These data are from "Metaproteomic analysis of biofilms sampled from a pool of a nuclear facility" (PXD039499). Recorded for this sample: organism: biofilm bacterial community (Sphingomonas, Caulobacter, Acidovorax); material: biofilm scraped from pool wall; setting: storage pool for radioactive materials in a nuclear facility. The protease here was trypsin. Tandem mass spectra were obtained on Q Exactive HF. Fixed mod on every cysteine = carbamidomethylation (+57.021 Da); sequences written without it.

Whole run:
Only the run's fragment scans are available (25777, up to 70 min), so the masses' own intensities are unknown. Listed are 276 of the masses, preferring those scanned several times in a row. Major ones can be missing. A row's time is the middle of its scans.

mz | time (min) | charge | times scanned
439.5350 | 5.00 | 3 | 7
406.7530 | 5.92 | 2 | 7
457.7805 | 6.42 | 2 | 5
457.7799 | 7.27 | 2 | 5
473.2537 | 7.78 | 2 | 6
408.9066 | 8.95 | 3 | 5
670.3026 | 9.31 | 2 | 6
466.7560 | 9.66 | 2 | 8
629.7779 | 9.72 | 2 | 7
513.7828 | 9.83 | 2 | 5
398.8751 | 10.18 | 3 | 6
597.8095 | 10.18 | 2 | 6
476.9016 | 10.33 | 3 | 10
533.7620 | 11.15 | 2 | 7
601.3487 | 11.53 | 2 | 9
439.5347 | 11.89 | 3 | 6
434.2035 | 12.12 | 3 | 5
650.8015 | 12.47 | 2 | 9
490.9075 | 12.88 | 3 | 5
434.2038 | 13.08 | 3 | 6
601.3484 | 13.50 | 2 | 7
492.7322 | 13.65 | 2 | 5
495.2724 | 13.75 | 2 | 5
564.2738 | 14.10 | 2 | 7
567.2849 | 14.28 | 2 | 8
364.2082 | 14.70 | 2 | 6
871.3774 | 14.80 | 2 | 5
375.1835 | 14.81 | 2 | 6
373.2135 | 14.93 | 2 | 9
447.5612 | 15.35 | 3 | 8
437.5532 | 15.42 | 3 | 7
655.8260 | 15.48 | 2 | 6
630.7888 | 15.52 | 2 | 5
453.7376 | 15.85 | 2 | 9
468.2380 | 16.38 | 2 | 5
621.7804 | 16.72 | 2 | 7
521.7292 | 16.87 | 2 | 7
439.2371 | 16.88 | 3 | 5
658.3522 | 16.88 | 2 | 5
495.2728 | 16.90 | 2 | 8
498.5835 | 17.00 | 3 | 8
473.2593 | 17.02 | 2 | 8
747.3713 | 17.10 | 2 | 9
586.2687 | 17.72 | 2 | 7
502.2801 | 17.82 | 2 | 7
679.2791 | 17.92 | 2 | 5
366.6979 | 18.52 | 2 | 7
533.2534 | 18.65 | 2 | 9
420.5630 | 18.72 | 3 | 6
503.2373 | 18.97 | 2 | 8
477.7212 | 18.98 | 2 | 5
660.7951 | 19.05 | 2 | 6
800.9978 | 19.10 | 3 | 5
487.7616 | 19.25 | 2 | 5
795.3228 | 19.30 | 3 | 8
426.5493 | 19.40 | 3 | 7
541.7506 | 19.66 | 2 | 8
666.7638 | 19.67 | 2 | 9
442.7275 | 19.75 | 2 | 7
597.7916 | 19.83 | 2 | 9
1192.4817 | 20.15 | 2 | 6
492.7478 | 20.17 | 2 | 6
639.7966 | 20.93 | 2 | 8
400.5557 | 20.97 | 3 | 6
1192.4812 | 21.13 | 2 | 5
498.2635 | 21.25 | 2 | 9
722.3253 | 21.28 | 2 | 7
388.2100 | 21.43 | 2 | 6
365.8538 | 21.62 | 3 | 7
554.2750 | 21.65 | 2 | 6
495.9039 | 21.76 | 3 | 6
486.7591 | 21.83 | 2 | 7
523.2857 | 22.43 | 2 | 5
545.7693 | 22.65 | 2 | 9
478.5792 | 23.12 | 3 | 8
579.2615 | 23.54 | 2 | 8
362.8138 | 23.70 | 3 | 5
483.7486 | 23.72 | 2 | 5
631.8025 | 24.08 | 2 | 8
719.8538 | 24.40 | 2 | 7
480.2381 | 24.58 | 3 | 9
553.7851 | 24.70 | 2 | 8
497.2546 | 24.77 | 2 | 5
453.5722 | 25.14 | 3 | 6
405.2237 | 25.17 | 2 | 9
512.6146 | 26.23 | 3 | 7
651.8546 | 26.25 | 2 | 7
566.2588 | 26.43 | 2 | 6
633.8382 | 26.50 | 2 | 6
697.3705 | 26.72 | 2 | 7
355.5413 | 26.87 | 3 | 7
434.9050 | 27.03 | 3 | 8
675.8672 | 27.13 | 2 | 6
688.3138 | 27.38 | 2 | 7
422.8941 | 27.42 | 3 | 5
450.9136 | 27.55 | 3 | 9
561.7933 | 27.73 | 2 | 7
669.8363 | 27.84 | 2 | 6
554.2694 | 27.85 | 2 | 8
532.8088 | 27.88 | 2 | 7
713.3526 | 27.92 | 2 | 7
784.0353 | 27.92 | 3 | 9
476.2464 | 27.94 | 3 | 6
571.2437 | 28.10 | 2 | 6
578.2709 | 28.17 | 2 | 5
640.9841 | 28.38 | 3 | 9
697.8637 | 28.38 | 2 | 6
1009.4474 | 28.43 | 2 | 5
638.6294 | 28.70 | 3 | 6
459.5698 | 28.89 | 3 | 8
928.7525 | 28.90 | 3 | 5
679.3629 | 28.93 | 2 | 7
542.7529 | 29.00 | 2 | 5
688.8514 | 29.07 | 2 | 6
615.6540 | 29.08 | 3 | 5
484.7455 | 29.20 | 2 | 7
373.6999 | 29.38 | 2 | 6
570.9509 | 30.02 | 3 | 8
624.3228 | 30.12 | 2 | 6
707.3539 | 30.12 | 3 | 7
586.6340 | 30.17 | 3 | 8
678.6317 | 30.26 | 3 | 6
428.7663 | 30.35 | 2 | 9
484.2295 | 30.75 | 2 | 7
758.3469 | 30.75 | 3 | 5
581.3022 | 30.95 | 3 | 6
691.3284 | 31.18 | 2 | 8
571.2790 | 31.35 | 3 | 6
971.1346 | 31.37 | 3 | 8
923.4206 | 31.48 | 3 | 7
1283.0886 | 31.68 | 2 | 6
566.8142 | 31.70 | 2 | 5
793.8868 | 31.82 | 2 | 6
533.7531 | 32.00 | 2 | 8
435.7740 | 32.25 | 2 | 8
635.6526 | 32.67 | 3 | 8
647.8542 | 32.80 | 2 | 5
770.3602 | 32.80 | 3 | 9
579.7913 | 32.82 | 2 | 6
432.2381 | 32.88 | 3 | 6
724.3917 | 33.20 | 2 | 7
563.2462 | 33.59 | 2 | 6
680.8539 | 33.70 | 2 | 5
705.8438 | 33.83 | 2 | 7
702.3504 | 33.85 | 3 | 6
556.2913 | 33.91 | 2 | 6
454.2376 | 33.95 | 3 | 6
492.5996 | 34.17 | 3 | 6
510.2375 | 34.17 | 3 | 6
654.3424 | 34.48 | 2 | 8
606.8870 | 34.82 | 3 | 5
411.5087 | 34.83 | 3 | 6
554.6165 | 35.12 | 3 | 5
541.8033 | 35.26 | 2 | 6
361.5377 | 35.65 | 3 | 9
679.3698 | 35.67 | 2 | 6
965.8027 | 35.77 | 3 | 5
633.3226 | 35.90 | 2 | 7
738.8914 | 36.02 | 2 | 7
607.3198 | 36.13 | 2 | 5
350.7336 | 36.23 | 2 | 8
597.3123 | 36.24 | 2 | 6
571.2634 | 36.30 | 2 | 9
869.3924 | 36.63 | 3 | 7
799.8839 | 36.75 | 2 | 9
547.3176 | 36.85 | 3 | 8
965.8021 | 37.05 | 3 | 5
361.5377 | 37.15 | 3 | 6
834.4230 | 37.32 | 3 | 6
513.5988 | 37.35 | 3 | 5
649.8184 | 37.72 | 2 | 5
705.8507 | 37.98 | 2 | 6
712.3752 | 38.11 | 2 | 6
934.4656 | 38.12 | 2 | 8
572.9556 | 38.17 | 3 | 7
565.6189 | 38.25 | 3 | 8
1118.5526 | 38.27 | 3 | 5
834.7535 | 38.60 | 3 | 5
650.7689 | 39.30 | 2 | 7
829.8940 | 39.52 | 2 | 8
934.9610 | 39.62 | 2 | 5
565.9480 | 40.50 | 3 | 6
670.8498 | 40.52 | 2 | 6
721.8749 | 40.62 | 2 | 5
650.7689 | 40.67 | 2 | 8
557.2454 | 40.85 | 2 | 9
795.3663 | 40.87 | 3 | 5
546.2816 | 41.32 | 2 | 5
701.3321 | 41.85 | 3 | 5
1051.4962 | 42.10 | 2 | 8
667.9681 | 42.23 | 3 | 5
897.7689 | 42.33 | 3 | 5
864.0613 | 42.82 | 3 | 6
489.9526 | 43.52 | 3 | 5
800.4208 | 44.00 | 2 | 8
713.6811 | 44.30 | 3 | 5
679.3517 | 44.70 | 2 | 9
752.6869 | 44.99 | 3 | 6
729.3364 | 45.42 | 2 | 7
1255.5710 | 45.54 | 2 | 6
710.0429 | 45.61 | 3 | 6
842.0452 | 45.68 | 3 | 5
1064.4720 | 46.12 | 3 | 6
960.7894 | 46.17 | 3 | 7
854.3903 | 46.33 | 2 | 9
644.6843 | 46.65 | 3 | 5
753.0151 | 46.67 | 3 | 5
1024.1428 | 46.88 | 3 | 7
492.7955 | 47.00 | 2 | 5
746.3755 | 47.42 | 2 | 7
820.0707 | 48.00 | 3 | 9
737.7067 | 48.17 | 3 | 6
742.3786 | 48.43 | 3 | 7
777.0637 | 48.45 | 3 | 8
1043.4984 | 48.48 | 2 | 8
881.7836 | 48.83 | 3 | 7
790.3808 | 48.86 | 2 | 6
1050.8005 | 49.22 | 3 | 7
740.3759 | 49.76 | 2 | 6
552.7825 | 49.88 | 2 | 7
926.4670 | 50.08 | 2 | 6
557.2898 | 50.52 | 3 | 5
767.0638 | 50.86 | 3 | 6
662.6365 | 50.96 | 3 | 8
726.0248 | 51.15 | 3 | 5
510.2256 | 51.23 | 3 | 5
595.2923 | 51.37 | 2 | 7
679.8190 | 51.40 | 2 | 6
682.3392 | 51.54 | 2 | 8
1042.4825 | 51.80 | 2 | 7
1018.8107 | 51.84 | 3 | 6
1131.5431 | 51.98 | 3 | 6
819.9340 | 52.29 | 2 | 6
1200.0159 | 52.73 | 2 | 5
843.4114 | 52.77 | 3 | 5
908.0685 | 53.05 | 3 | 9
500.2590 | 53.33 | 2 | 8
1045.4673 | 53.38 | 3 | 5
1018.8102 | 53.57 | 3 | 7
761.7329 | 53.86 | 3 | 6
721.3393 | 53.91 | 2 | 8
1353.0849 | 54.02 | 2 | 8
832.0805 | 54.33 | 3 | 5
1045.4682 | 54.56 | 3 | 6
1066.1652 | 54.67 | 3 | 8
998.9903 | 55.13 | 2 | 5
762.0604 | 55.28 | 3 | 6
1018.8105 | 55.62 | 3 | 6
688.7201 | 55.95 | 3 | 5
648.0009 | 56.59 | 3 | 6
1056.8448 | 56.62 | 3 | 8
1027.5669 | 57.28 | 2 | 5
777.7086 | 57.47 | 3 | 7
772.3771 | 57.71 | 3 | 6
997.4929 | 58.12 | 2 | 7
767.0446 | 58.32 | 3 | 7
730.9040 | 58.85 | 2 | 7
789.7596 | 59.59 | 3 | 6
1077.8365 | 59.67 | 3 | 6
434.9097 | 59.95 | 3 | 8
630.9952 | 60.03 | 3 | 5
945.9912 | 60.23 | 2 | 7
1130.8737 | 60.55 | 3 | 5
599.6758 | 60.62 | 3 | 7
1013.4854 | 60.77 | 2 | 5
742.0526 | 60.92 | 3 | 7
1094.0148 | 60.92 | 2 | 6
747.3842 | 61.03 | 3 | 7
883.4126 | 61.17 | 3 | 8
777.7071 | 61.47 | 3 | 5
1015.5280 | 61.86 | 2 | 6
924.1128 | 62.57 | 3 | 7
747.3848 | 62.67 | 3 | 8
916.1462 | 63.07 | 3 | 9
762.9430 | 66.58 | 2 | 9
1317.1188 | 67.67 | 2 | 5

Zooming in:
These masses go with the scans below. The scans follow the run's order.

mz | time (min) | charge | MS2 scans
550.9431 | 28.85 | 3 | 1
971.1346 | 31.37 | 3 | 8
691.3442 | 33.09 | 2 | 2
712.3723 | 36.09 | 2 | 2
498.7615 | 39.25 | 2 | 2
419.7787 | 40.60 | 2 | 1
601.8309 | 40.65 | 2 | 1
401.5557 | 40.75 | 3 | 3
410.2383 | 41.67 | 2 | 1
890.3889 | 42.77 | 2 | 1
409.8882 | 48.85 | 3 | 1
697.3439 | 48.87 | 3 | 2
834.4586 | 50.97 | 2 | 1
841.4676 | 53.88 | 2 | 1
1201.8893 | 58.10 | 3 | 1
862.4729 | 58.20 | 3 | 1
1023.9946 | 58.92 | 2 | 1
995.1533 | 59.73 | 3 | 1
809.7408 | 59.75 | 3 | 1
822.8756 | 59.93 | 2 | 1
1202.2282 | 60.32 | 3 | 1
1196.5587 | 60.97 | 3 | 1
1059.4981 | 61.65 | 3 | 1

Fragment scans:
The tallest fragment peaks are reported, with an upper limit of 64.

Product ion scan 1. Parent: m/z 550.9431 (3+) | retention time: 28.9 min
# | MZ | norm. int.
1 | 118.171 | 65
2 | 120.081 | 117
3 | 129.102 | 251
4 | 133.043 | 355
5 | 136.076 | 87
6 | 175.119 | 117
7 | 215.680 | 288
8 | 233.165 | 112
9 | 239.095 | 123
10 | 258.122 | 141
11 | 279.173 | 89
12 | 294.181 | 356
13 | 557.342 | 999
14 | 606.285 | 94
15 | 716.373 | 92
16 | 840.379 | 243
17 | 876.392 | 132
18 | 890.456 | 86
Assigned peaks: no assignments
Proposed peptides: no peptide assigned

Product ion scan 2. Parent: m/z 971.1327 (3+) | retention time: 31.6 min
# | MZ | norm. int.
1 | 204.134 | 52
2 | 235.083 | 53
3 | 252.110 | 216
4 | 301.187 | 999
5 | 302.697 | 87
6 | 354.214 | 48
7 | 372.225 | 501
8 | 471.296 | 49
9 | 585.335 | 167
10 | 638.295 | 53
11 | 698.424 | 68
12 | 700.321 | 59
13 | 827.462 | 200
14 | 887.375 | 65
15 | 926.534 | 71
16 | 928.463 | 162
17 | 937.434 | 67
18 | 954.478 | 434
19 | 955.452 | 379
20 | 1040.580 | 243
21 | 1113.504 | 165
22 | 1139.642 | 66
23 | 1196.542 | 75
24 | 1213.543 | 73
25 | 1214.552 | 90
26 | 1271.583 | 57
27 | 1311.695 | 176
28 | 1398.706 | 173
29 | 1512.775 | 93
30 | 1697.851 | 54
Assigned peaks: 204.134 is y2, 301.187 is y3, 372.225 is y4, 471.296 is y5, 585.335 is y6, 698.424 is y7, 827.462 is y8, 926.534 is y9, 1040.580 is y10, 1139.642 is y11, 1311.695 is y13, 1398.706 is y14, 1512.775 is y15, 1697.851 is y17, 252.110 is b2, 638.295 is b5, 1113.504 is b9, 1214.552 is b10, 1271.583 is b11, 700.321 is b12²⁺, 354.214 is y4-H2O, 235.083 is b2-NH3, 1196.542 is b10-H2O
Proposed peptides: {"NHKEEM(ox)SQLTGQNSGDVNVEINVAPGK": 0.99}

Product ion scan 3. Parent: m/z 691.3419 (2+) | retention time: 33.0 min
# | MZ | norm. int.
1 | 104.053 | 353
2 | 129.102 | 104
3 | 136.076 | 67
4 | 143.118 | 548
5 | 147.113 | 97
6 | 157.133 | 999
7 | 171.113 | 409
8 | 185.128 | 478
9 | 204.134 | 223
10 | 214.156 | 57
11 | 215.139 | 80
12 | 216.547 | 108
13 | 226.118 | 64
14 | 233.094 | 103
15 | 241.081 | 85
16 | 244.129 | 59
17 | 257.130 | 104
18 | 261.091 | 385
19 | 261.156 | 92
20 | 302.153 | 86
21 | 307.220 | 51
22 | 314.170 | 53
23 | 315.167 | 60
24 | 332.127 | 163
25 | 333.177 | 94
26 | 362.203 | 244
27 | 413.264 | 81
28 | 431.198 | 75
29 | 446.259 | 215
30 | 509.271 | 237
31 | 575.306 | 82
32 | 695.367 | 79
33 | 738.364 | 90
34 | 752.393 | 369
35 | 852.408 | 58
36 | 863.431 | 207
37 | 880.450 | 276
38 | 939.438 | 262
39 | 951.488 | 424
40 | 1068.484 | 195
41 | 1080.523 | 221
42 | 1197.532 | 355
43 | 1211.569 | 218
Assigned peaks: 147.113 is y1, 261.156 is y2, 362.203 is y3, 509.271 is y4, 695.367 is y6, 752.393 is y7, 880.450 is y8, 951.488 is y9, 1080.523 is y10, 1211.569 is y11, 171.113 is b2, 302.153 is b3, 431.198 is b4, 129.102 is y1-H2O, 244.129 is y2-NH3, 863.431 is y8-NH3, 143.118 is a2, 233.094 is internal ME-CO, 261.091 is internal ME, 332.127 is internal MEA, 104.053 is imm M
Proposed peptides: {"AVMEAQGSVFTNK": 0.99}
Probable second peptide in the scan: ALEESNYELEGK (2+), giving 185.128 is b2, 204.134 is y2, 314.170 is b3, 333.177 is y3, 446.259 is y4, 575.306 is y5, 738.364 is y6, 852.408 is y7, 939.438 is y8, 1068.484 is y9, 1197.532 is y10

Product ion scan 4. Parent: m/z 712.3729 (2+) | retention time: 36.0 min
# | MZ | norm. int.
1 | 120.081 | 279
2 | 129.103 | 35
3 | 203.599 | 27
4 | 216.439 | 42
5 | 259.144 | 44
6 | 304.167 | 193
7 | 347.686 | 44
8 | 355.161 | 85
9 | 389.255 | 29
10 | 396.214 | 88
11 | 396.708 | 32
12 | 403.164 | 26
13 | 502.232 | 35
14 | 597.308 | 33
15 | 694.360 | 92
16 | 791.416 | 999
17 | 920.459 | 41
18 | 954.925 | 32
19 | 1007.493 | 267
Assigned peaks: 597.308 is y6, 694.360 is y7, 347.686 is y7²⁺, 791.416 is y8, 396.214 is y8²⁺, 920.459 is y9, 1007.493 is y10, 304.167 is b3, 129.103 is a2, 120.081 is imm F
Proposed peptides: {"VGFISEPPPGGNPR": 0.90}

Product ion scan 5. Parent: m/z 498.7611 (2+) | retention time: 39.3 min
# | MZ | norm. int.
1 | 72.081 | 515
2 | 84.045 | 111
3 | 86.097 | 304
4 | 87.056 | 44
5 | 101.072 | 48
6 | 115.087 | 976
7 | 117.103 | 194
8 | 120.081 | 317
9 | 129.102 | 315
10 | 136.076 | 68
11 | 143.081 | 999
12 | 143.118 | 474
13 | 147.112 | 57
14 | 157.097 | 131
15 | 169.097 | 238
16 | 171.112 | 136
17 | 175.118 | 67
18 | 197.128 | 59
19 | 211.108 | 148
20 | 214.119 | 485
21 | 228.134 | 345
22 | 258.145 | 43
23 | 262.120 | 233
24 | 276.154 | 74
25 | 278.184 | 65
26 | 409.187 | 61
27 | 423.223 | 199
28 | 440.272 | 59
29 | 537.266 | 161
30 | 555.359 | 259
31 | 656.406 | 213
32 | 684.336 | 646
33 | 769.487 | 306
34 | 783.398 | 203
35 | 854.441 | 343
Assigned peaks: 147.112 is y1, 276.154 is y2, 423.223 is y3, 537.266 is y4, 684.336 is y5, 783.398 is y6, 854.441 is y7, 143.081 is b2, 214.119 is b3, 129.102 is y1-H2O, 258.145 is y2-H2O, 115.087 is a2, 143.118 is internal AV-CO, 171.112 is internal AV, 262.120 is internal FN, 409.187 is internal FNF, 72.081 is imm V, 84.045 is imm E-H2O, 87.056 is imm N, 120.081 is imm F
Proposed peptides: {"AAAVFNFEK": 0.99}

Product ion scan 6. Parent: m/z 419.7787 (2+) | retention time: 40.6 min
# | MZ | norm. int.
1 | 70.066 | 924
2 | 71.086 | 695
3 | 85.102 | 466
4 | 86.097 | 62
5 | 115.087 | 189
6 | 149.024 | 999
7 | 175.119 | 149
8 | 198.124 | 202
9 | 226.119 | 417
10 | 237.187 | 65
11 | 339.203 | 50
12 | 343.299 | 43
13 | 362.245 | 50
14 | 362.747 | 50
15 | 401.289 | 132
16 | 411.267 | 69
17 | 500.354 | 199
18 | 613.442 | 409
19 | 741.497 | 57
Assigned peaks: 175.119 is y1, 401.289 is y3, 500.354 is y4, 613.442 is y5, 741.497 is y6, 226.119 is b2, 339.203 is b3, 198.124 is a2, 411.267 is prec-NH3²⁺, 70.066 is imm P, 86.097 is imm L/I
Proposed peptides: {"PQLVLIR": 0.99}

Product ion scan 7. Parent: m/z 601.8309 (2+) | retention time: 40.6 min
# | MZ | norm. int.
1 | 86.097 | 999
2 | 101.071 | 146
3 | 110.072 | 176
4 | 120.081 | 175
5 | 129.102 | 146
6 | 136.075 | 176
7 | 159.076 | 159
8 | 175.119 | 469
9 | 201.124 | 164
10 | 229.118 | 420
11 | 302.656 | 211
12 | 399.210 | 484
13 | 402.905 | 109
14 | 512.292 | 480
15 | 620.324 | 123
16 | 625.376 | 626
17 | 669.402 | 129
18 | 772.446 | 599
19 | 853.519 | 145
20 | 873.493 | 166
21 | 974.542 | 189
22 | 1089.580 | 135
Assigned peaks: 175.119 is y1, 399.210 is y3, 512.292 is y4, 625.376 is y5, 772.446 is y6, 873.493 is y7, 974.542 is y8, 229.118 is b2, 201.124 is a2, 86.097 is imm L/I, 110.072 is imm H, 120.081 is imm F
Proposed peptides: {"IDTTFLISHR": 0.99}

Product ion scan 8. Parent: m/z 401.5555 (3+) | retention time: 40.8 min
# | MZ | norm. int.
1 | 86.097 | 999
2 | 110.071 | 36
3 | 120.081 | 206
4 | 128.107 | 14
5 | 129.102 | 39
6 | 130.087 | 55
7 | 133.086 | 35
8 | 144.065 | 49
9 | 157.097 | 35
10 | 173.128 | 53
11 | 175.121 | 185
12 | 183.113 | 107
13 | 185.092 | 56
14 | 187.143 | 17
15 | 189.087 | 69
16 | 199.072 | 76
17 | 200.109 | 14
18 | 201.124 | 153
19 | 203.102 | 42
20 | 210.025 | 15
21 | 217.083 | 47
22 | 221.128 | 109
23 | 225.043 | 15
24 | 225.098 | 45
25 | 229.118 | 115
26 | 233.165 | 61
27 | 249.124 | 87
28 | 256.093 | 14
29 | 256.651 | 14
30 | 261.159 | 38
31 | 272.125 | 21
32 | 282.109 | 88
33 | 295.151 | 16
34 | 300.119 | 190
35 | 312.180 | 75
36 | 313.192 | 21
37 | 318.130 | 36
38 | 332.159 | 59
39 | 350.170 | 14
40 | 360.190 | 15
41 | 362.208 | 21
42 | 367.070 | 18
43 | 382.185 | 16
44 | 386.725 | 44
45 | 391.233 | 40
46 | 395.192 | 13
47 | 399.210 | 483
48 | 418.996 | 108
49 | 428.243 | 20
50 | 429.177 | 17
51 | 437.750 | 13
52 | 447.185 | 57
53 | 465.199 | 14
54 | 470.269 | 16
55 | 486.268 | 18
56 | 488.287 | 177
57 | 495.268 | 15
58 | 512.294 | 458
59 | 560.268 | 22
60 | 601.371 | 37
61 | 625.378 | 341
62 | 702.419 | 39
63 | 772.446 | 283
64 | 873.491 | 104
Same neutral mass as scan 7, at another charge and at about the same time. Shared peaks include that scan's b2, y1, y3, y4, y5, y6 and y7.
Assigned peaks: 175.121 is y1, 312.180 is y2, 399.210 is y3, 200.109 is y3²⁺, 512.294 is y4, 256.651 is y4²⁺, 625.378 is y5, 313.192 is y5²⁺, 772.446 is y6, 386.725 is y6²⁺, 873.491 is y7, 229.118 is b2, 295.151 is y2-NH3, 382.185 is y3-NH3, 495.268 is y4-NH3, 428.243 is y7-H2O²⁺, 560.268 is b5-H2O, 201.124 is a2, 185.092 is internal TT-H2O, 189.087 is internal DT-CO, 199.072 is internal DT-H2O, 203.102 is internal TT, 217.083 is internal DT, 221.128 is internal TF-CO, 225.098 is internal SH, 233.165 is internal FL-CO, 249.124 is internal TF, 261.159 is internal FL, 300.119 is internal DTT-H2O, 318.130 is internal DTT, 332.159 is internal TTF-H2O, 350.170 is internal TTF, 362.208 is internal TFL, 465.199 is internal DTTF, 86.097 is imm L/I, 110.071 is imm H, 120.081 is imm F
Proposed peptides: {"IDTTFLISHR": 0.99}

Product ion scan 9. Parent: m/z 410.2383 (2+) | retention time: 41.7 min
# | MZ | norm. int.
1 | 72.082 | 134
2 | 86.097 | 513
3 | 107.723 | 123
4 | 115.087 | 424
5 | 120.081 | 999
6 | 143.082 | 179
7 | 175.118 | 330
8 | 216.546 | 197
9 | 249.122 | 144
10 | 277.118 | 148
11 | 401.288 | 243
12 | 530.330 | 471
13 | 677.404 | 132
Assigned peaks: 175.118 is y1, 401.288 is y3, 530.330 is y4, 677.404 is y5, 143.082 is b2, 115.087 is a2, 249.122 is internal FE-CO, 277.118 is internal FE, 86.097 is imm L/I, 120.081 is imm F
Proposed peptides: {"AAFELIR": 0.75}

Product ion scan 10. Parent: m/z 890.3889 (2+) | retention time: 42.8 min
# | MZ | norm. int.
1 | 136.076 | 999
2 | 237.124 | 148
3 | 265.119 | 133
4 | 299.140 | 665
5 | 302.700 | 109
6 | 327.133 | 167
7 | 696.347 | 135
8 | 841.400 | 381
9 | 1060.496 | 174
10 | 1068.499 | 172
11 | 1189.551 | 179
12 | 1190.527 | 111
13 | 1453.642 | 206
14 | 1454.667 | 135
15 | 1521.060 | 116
Assigned peaks: 696.347 is y6, 1060.496 is y9, 1189.551 is y10, 1453.642 is y12, 327.133 is b2, 841.400 is y7-H2O, 299.140 is a2, 237.124 is internal YT-CO, 265.119 is internal YT, 136.076 is imm Y
Proposed peptides: {"YYTYESNYSGYLEK": 0.90}

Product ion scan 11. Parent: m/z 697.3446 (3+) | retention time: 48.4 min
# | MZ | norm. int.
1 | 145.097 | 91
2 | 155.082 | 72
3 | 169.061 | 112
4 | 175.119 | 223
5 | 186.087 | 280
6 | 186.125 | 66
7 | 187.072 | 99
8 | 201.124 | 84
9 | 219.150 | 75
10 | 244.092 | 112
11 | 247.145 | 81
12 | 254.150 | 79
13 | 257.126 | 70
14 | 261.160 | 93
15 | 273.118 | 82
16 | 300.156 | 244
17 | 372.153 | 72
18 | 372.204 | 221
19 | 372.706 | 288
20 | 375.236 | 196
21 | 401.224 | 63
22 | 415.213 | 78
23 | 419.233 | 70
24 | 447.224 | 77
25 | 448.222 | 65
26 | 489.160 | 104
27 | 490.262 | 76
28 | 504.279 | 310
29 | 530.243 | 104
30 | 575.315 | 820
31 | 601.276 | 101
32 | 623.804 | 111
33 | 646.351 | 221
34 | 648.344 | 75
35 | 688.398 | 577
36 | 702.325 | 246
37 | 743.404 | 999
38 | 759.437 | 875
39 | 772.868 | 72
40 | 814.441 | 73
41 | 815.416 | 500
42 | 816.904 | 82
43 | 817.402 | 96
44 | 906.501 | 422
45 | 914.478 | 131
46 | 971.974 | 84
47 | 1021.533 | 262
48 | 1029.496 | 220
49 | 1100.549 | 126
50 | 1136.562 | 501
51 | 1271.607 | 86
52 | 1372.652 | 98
Assigned peaks: 415.213 is y3, 530.243 is y4, 601.276 is y5, 702.325 is y6, 815.416 is y7, 914.478 is y8, 1029.496 is y9, 1100.549 is y10, 1271.607 is y12, 1372.652 is y13, 772.868 is y15²⁺, 187.072 is b2, 300.156 is b3, 447.224 is b4, 169.061 is b2-H2O, 419.233 is a4, 273.118 is internal TGN
Proposed peptides: {"ADIFVTATGNADVITADHMK": 0.99}
Probable second peptide in the scan: GQVGGDVNVEMDAAPGVDLSR (3+), giving 175.119 is y1, 186.087 is b2, 375.236 is y3, 490.262 is y4, 646.351 is y6, 743.404 is y7, 814.441 is y8

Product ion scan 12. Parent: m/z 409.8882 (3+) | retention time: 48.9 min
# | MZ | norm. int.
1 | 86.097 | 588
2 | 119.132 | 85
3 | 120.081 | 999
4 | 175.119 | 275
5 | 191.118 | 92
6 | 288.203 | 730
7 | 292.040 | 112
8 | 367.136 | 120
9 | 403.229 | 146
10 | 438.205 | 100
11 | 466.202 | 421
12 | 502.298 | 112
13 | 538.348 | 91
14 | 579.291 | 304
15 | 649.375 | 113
Assigned peaks: 175.119 is y1, 288.203 is y2, 403.229 is y3, 502.298 is y4, 367.136 is b4, 466.202 is b5, 579.291 is b6, 86.097 is imm L/I, 120.081 is imm F
Proposed peptides: {"DHGGVLFVDLR": 0.99}

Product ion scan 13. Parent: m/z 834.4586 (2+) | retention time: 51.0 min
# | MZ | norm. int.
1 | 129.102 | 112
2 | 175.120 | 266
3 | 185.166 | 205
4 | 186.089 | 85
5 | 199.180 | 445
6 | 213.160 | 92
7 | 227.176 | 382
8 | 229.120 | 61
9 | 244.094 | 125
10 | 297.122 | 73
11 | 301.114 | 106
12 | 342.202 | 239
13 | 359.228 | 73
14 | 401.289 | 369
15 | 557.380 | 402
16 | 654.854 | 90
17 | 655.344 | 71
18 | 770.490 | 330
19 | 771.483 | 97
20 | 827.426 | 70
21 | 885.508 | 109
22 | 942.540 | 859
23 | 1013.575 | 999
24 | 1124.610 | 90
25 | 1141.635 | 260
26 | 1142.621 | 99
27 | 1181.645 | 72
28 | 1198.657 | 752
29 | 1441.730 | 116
Assigned peaks: 175.120 is y1, 401.289 is y3, 557.380 is y5, 770.490 is y7, 885.508 is y8, 942.540 is y9, 1013.575 is y10, 1141.635 is y11, 1198.657 is y12, 1441.730 is y14, 227.176 is b2, 342.202 is b3, 655.344 is b6, 1124.610 is y11-NH3, 654.854 is y13-H2O²⁺, 199.180 is a2, 185.166 is internal VL-CO, 186.089 is internal QG, 213.160 is internal VL, 229.120 is internal LD, 244.094 is internal DQ, 301.114 is internal DQG
Proposed peptides: {"LLDQGQAGDNVGVLLR": 0.99}

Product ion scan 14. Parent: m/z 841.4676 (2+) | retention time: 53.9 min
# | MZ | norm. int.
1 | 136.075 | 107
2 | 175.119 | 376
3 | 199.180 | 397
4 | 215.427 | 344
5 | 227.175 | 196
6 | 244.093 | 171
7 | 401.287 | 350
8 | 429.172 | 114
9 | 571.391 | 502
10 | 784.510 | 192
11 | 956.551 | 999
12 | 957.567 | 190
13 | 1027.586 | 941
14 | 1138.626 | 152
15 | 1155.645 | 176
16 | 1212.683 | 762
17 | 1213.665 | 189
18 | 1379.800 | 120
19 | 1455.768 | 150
Assigned peaks: no assignments
Proposed peptides: no reliable match

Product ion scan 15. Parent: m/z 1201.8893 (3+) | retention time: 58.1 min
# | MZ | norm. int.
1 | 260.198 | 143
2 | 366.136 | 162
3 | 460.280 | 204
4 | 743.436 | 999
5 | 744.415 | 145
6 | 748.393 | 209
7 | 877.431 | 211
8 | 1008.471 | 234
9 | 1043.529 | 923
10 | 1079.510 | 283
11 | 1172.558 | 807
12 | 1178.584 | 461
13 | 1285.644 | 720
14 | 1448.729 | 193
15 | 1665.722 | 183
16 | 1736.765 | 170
Assigned peaks: 260.198 is y2, 460.280 is y4, 743.436 is y7, 1043.529 is y10, 1172.558 is y11, 1285.644 is y12, 1448.729 is y13, 748.393 is b6, 877.431 is b7, 1008.471 is b8, 1079.510 is b9, 1178.584 is b10, 1665.722 is b14, 1736.765 is b15
Proposed peptides: {"YRSDLIEMAVEQDDAAM(ox)EAYLEGNEPSVAELK at M+1": 0.90}

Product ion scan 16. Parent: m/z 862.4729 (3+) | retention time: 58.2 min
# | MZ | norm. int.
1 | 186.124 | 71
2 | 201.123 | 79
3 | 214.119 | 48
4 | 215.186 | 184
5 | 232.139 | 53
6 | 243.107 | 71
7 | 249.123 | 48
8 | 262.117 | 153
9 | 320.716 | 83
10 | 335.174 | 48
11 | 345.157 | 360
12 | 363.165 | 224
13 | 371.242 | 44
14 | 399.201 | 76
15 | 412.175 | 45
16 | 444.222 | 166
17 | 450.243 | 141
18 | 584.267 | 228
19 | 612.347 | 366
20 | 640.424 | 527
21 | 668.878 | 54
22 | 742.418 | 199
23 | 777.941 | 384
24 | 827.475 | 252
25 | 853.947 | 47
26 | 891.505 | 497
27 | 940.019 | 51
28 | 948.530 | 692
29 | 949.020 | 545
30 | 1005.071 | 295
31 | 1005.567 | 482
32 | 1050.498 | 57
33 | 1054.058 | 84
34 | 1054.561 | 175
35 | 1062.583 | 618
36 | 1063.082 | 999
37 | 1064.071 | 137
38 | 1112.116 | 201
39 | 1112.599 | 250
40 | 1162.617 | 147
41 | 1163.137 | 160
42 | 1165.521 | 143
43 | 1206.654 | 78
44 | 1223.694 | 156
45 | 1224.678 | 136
Assigned peaks: 371.242 is y3, 186.124 is y3²⁺, 640.424 is y5, 320.716 is y5²⁺, 1223.694 is y11, 612.347 is y11²⁺, 668.878 is y12²⁺, 742.418 is y13²⁺, 777.941 is y14²⁺, 827.475 is y15²⁺, 891.505 is y17²⁺, 948.530 is y18²⁺, 1005.071 is y19²⁺, 1062.583 is y20²⁺, 1112.116 is y21²⁺, 262.117 is b3, 363.165 is b4, 1206.654 is y11-NH3, 940.019 is y18-NH3²⁺, 1054.058 is y20-NH3²⁺, 345.157 is b4-H2O, 444.222 is b5-H2O, 335.174 is a4, 201.123 is internal TV, 243.107 is internal NGA, 249.123 is internal FT, 584.267 is internal PGSQVD, 1005.567 is y19²⁺+i, 1054.561 is y20-NH3²⁺+i, 1063.082 is y20²⁺+i
Proposed peptides: {"GGFTVDLNGAVAFLPGSQVDIRPVR": 0.90}

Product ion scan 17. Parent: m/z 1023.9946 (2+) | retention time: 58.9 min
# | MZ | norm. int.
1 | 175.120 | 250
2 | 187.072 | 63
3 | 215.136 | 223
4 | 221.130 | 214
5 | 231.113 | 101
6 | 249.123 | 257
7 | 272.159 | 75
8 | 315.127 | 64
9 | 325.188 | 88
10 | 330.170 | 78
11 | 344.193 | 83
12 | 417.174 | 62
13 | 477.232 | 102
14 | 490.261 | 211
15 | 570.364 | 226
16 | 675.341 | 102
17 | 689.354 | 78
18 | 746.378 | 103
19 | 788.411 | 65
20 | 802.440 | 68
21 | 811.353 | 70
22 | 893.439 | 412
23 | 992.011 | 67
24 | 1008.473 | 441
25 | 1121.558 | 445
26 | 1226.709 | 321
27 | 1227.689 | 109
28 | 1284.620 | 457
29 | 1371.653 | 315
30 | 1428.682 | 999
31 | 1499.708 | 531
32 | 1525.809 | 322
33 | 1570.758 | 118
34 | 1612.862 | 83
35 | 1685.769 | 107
Assigned peaks: 175.120 is y1, 490.261 is y4, 675.341 is y6, 746.378 is y7, 893.439 is y8, 1008.473 is y9, 1121.558 is y10, 1284.620 is y11, 1371.653 is y12, 1428.682 is y13, 1499.708 is y14, 1570.758 is y15, 1685.769 is y16, 249.123 is b2, 477.232 is b4, 231.113 is b2-H2O, 344.193 is b3-H2O, 221.130 is a2, 187.072 is internal DA, 272.159 is internal ASI, 315.127 is internal DAAG
Proposed peptides: {"FTLDAAGSYIDFANASIDR": 0.99}

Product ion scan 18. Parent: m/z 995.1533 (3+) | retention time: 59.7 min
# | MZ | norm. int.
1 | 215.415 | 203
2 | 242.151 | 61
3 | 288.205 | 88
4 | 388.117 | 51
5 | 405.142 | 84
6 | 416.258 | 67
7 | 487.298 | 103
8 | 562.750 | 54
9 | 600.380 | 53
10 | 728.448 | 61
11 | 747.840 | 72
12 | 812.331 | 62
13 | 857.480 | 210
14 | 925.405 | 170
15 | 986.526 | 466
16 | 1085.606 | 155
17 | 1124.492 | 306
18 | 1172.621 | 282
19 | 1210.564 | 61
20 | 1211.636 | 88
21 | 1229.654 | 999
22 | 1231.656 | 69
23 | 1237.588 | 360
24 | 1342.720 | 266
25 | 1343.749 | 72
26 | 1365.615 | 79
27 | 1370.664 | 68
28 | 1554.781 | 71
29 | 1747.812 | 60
Assigned peaks: 288.205 is y2, 416.258 is y3, 487.298 is y4, 600.380 is y5, 728.448 is y6, 857.480 is y7, 986.526 is y8, 1085.606 is y9, 1172.621 is y10, 1229.654 is y11, 1342.720 is y12, 812.331 is b6, 925.405 is b7, 1124.492 is b9, 562.750 is b9²⁺, 1237.588 is b10, 1365.615 is b11, 747.840 is b12²⁺, 1211.636 is y11-H2O, 1747.812 is b15-CH4SO, 242.151 is internal QL, 405.142 is internal QEM(ox)
Proposed peptides: {"GRYCM(ox)QLAQIQEM(ox)IGSVEEQLAQLR": 0.99}

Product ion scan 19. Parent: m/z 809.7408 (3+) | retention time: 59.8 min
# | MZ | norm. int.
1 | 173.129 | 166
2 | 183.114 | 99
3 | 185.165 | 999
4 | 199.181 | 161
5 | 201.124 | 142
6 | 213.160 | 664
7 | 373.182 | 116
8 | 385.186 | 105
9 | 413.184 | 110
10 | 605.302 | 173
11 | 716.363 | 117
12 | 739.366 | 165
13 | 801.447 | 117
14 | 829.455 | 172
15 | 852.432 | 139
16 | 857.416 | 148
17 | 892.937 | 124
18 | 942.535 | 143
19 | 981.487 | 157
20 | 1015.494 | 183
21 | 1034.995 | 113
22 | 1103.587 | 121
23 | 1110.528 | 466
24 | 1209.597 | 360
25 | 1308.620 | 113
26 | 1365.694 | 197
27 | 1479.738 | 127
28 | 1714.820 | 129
Assigned peaks: 739.366 is y6, 981.487 is y8, 1110.528 is y9, 1209.597 is y10, 605.302 is y10²⁺, 1365.694 is y12, 1479.738 is y13, 857.416 is y15²⁺, 892.937 is y16²⁺, 213.160 is b2, 1034.995 is y19-NH3²⁺, 185.165 is a2
Proposed peptides: {"VLEGPFASFNGVVEELDFDKSK": 0.90}

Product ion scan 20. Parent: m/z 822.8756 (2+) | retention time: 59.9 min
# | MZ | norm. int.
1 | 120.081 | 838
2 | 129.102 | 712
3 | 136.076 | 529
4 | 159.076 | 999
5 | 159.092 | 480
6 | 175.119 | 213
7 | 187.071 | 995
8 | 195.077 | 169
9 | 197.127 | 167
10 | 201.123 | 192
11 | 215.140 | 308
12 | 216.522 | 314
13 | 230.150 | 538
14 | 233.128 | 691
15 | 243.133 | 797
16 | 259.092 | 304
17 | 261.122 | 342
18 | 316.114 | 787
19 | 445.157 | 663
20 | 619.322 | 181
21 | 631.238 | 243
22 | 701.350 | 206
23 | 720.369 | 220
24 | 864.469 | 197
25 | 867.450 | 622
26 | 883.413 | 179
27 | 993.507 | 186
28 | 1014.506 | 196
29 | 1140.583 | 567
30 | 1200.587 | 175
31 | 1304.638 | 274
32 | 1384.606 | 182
Assigned peaks: 619.322 is y5, 720.369 is y6, 867.450 is y7, 1014.506 is y8, 1200.587 is y9, 187.071 is b2, 316.114 is b3, 445.157 is b4, 631.238 is b5, 1384.606 is b11, 243.133 is y2-H2O, 159.076 is a2, 230.150 is internal TK, 259.092 is internal EE, 120.081 is imm F, 159.092 is imm W
Proposed peptides: {"DAEEWFFTKTEEL": 0.99}

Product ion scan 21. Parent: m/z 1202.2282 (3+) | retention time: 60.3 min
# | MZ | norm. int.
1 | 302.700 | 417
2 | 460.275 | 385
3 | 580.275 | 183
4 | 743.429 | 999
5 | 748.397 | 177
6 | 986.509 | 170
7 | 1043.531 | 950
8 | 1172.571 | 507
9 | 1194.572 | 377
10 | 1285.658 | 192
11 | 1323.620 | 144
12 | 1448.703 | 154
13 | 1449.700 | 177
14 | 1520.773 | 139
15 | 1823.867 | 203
Assigned peaks: 460.275 is y4, 743.429 is y7, 986.509 is y9, 1043.531 is y10, 1172.571 is y11, 1285.658 is y12, 1448.703 is y13, 748.397 is b6, 1194.572 is b10, 1323.620 is b11, 1449.700 is y13+i
Proposed peptides: {"YRSDLIEM(ox)AVEQDDAAMEAYLEGNEPSVAELK at M+2": 0.90}

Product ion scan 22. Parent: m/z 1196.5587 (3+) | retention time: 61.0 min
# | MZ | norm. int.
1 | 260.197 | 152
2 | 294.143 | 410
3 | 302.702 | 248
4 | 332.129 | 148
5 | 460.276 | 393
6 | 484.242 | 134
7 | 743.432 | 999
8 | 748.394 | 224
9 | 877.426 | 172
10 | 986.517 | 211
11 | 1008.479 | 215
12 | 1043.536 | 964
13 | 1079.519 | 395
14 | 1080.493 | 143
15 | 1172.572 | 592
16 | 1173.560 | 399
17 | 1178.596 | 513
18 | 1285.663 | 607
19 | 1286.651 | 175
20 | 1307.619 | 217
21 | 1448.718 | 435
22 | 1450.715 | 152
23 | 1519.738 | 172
Assigned peaks: 260.197 is y2, 460.276 is y4, 743.432 is y7, 986.517 is y9, 1043.536 is y10, 1172.572 is y11, 1285.663 is y12, 1448.718 is y13, 1519.738 is y14, 748.394 is b6, 877.426 is b7, 1008.479 is b8, 1079.519 is b9, 1178.596 is b10, 1307.619 is b11, 332.129 is internal EMA, 484.242 is internal PSVAE
Proposed peptides: {"YRSDLIEMAVEQDDAAMEAYLEGNEPSVAELK at M+1": 0.90}

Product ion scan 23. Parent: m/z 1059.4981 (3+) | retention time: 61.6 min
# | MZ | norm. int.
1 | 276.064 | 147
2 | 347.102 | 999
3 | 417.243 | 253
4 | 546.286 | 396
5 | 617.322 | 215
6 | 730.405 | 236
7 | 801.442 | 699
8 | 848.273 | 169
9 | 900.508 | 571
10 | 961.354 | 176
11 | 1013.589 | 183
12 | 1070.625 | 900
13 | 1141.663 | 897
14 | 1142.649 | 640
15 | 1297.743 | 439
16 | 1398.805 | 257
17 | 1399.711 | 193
Assigned peaks: 417.243 is y4, 546.286 is y5, 617.322 is y6, 730.405 is y7, 801.442 is y8, 900.508 is y9, 1013.589 is y10, 1070.625 is y11, 1141.663 is y12, 1297.743 is y14, 1398.805 is y15, 276.064 is b2, 347.102 is b3, 848.273 is b8, 961.354 is b9
Proposed peptides: {"CDAVDGDDICNGALDNATGVAGLVALAEAQAK at M+2": 0.80, "CDAVDGDDICN(deam)GALDNATGVAGLVALAEAQAK at M+1": 0.05}

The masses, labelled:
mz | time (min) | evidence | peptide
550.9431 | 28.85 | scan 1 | unassigned
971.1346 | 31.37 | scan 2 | NHKEEM(ox)SQLTGQNSGDVNVEINVAPGK
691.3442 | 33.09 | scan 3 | AVMEAQGSVFTNK
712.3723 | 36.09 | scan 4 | VGFISEPPPGGNPR
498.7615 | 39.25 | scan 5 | AAAVFNFEK
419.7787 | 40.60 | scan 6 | PQLVLIR
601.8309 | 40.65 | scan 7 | IDTTFLISHR
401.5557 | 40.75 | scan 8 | IDTTFLISHR
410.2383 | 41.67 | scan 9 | AAFELIR (uncertain)
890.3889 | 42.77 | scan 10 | YYTYESNYSGYLEK
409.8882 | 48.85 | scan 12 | DHGGVLFVDLR
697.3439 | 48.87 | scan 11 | ADIFVTATGNADVITADHMK
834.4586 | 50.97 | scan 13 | LLDQGQAGDNVGVLLR
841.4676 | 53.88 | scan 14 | unassigned
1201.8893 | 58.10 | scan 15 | YRSDLIEMAVEQDDAAM(ox)EAYLEGNEPSVAELK at M+1
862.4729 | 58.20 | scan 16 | GGFTVDLNGAVAFLPGSQVDIRPVR
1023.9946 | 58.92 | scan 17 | FTLDAAGSYIDFANASIDR
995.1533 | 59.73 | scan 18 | GRYCM(ox)QLAQIQEM(ox)IGSVEEQLAQLR
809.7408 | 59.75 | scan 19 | VLEGPFASFNGVVEELDFDKSK
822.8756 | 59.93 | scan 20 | DAEEWFFTKTEEL
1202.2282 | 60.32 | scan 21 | YRSDLIEM(ox)AVEQDDAAMEAYLEGNEPSVAELK at M+2
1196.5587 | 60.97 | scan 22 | YRSDLIEMAVEQDDAAMEAYLEGNEPSVAELK at M+1
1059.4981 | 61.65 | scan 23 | CDAVDGDDICNGALDNATGVAGLVALAEAQAK at M+2 (uncertain)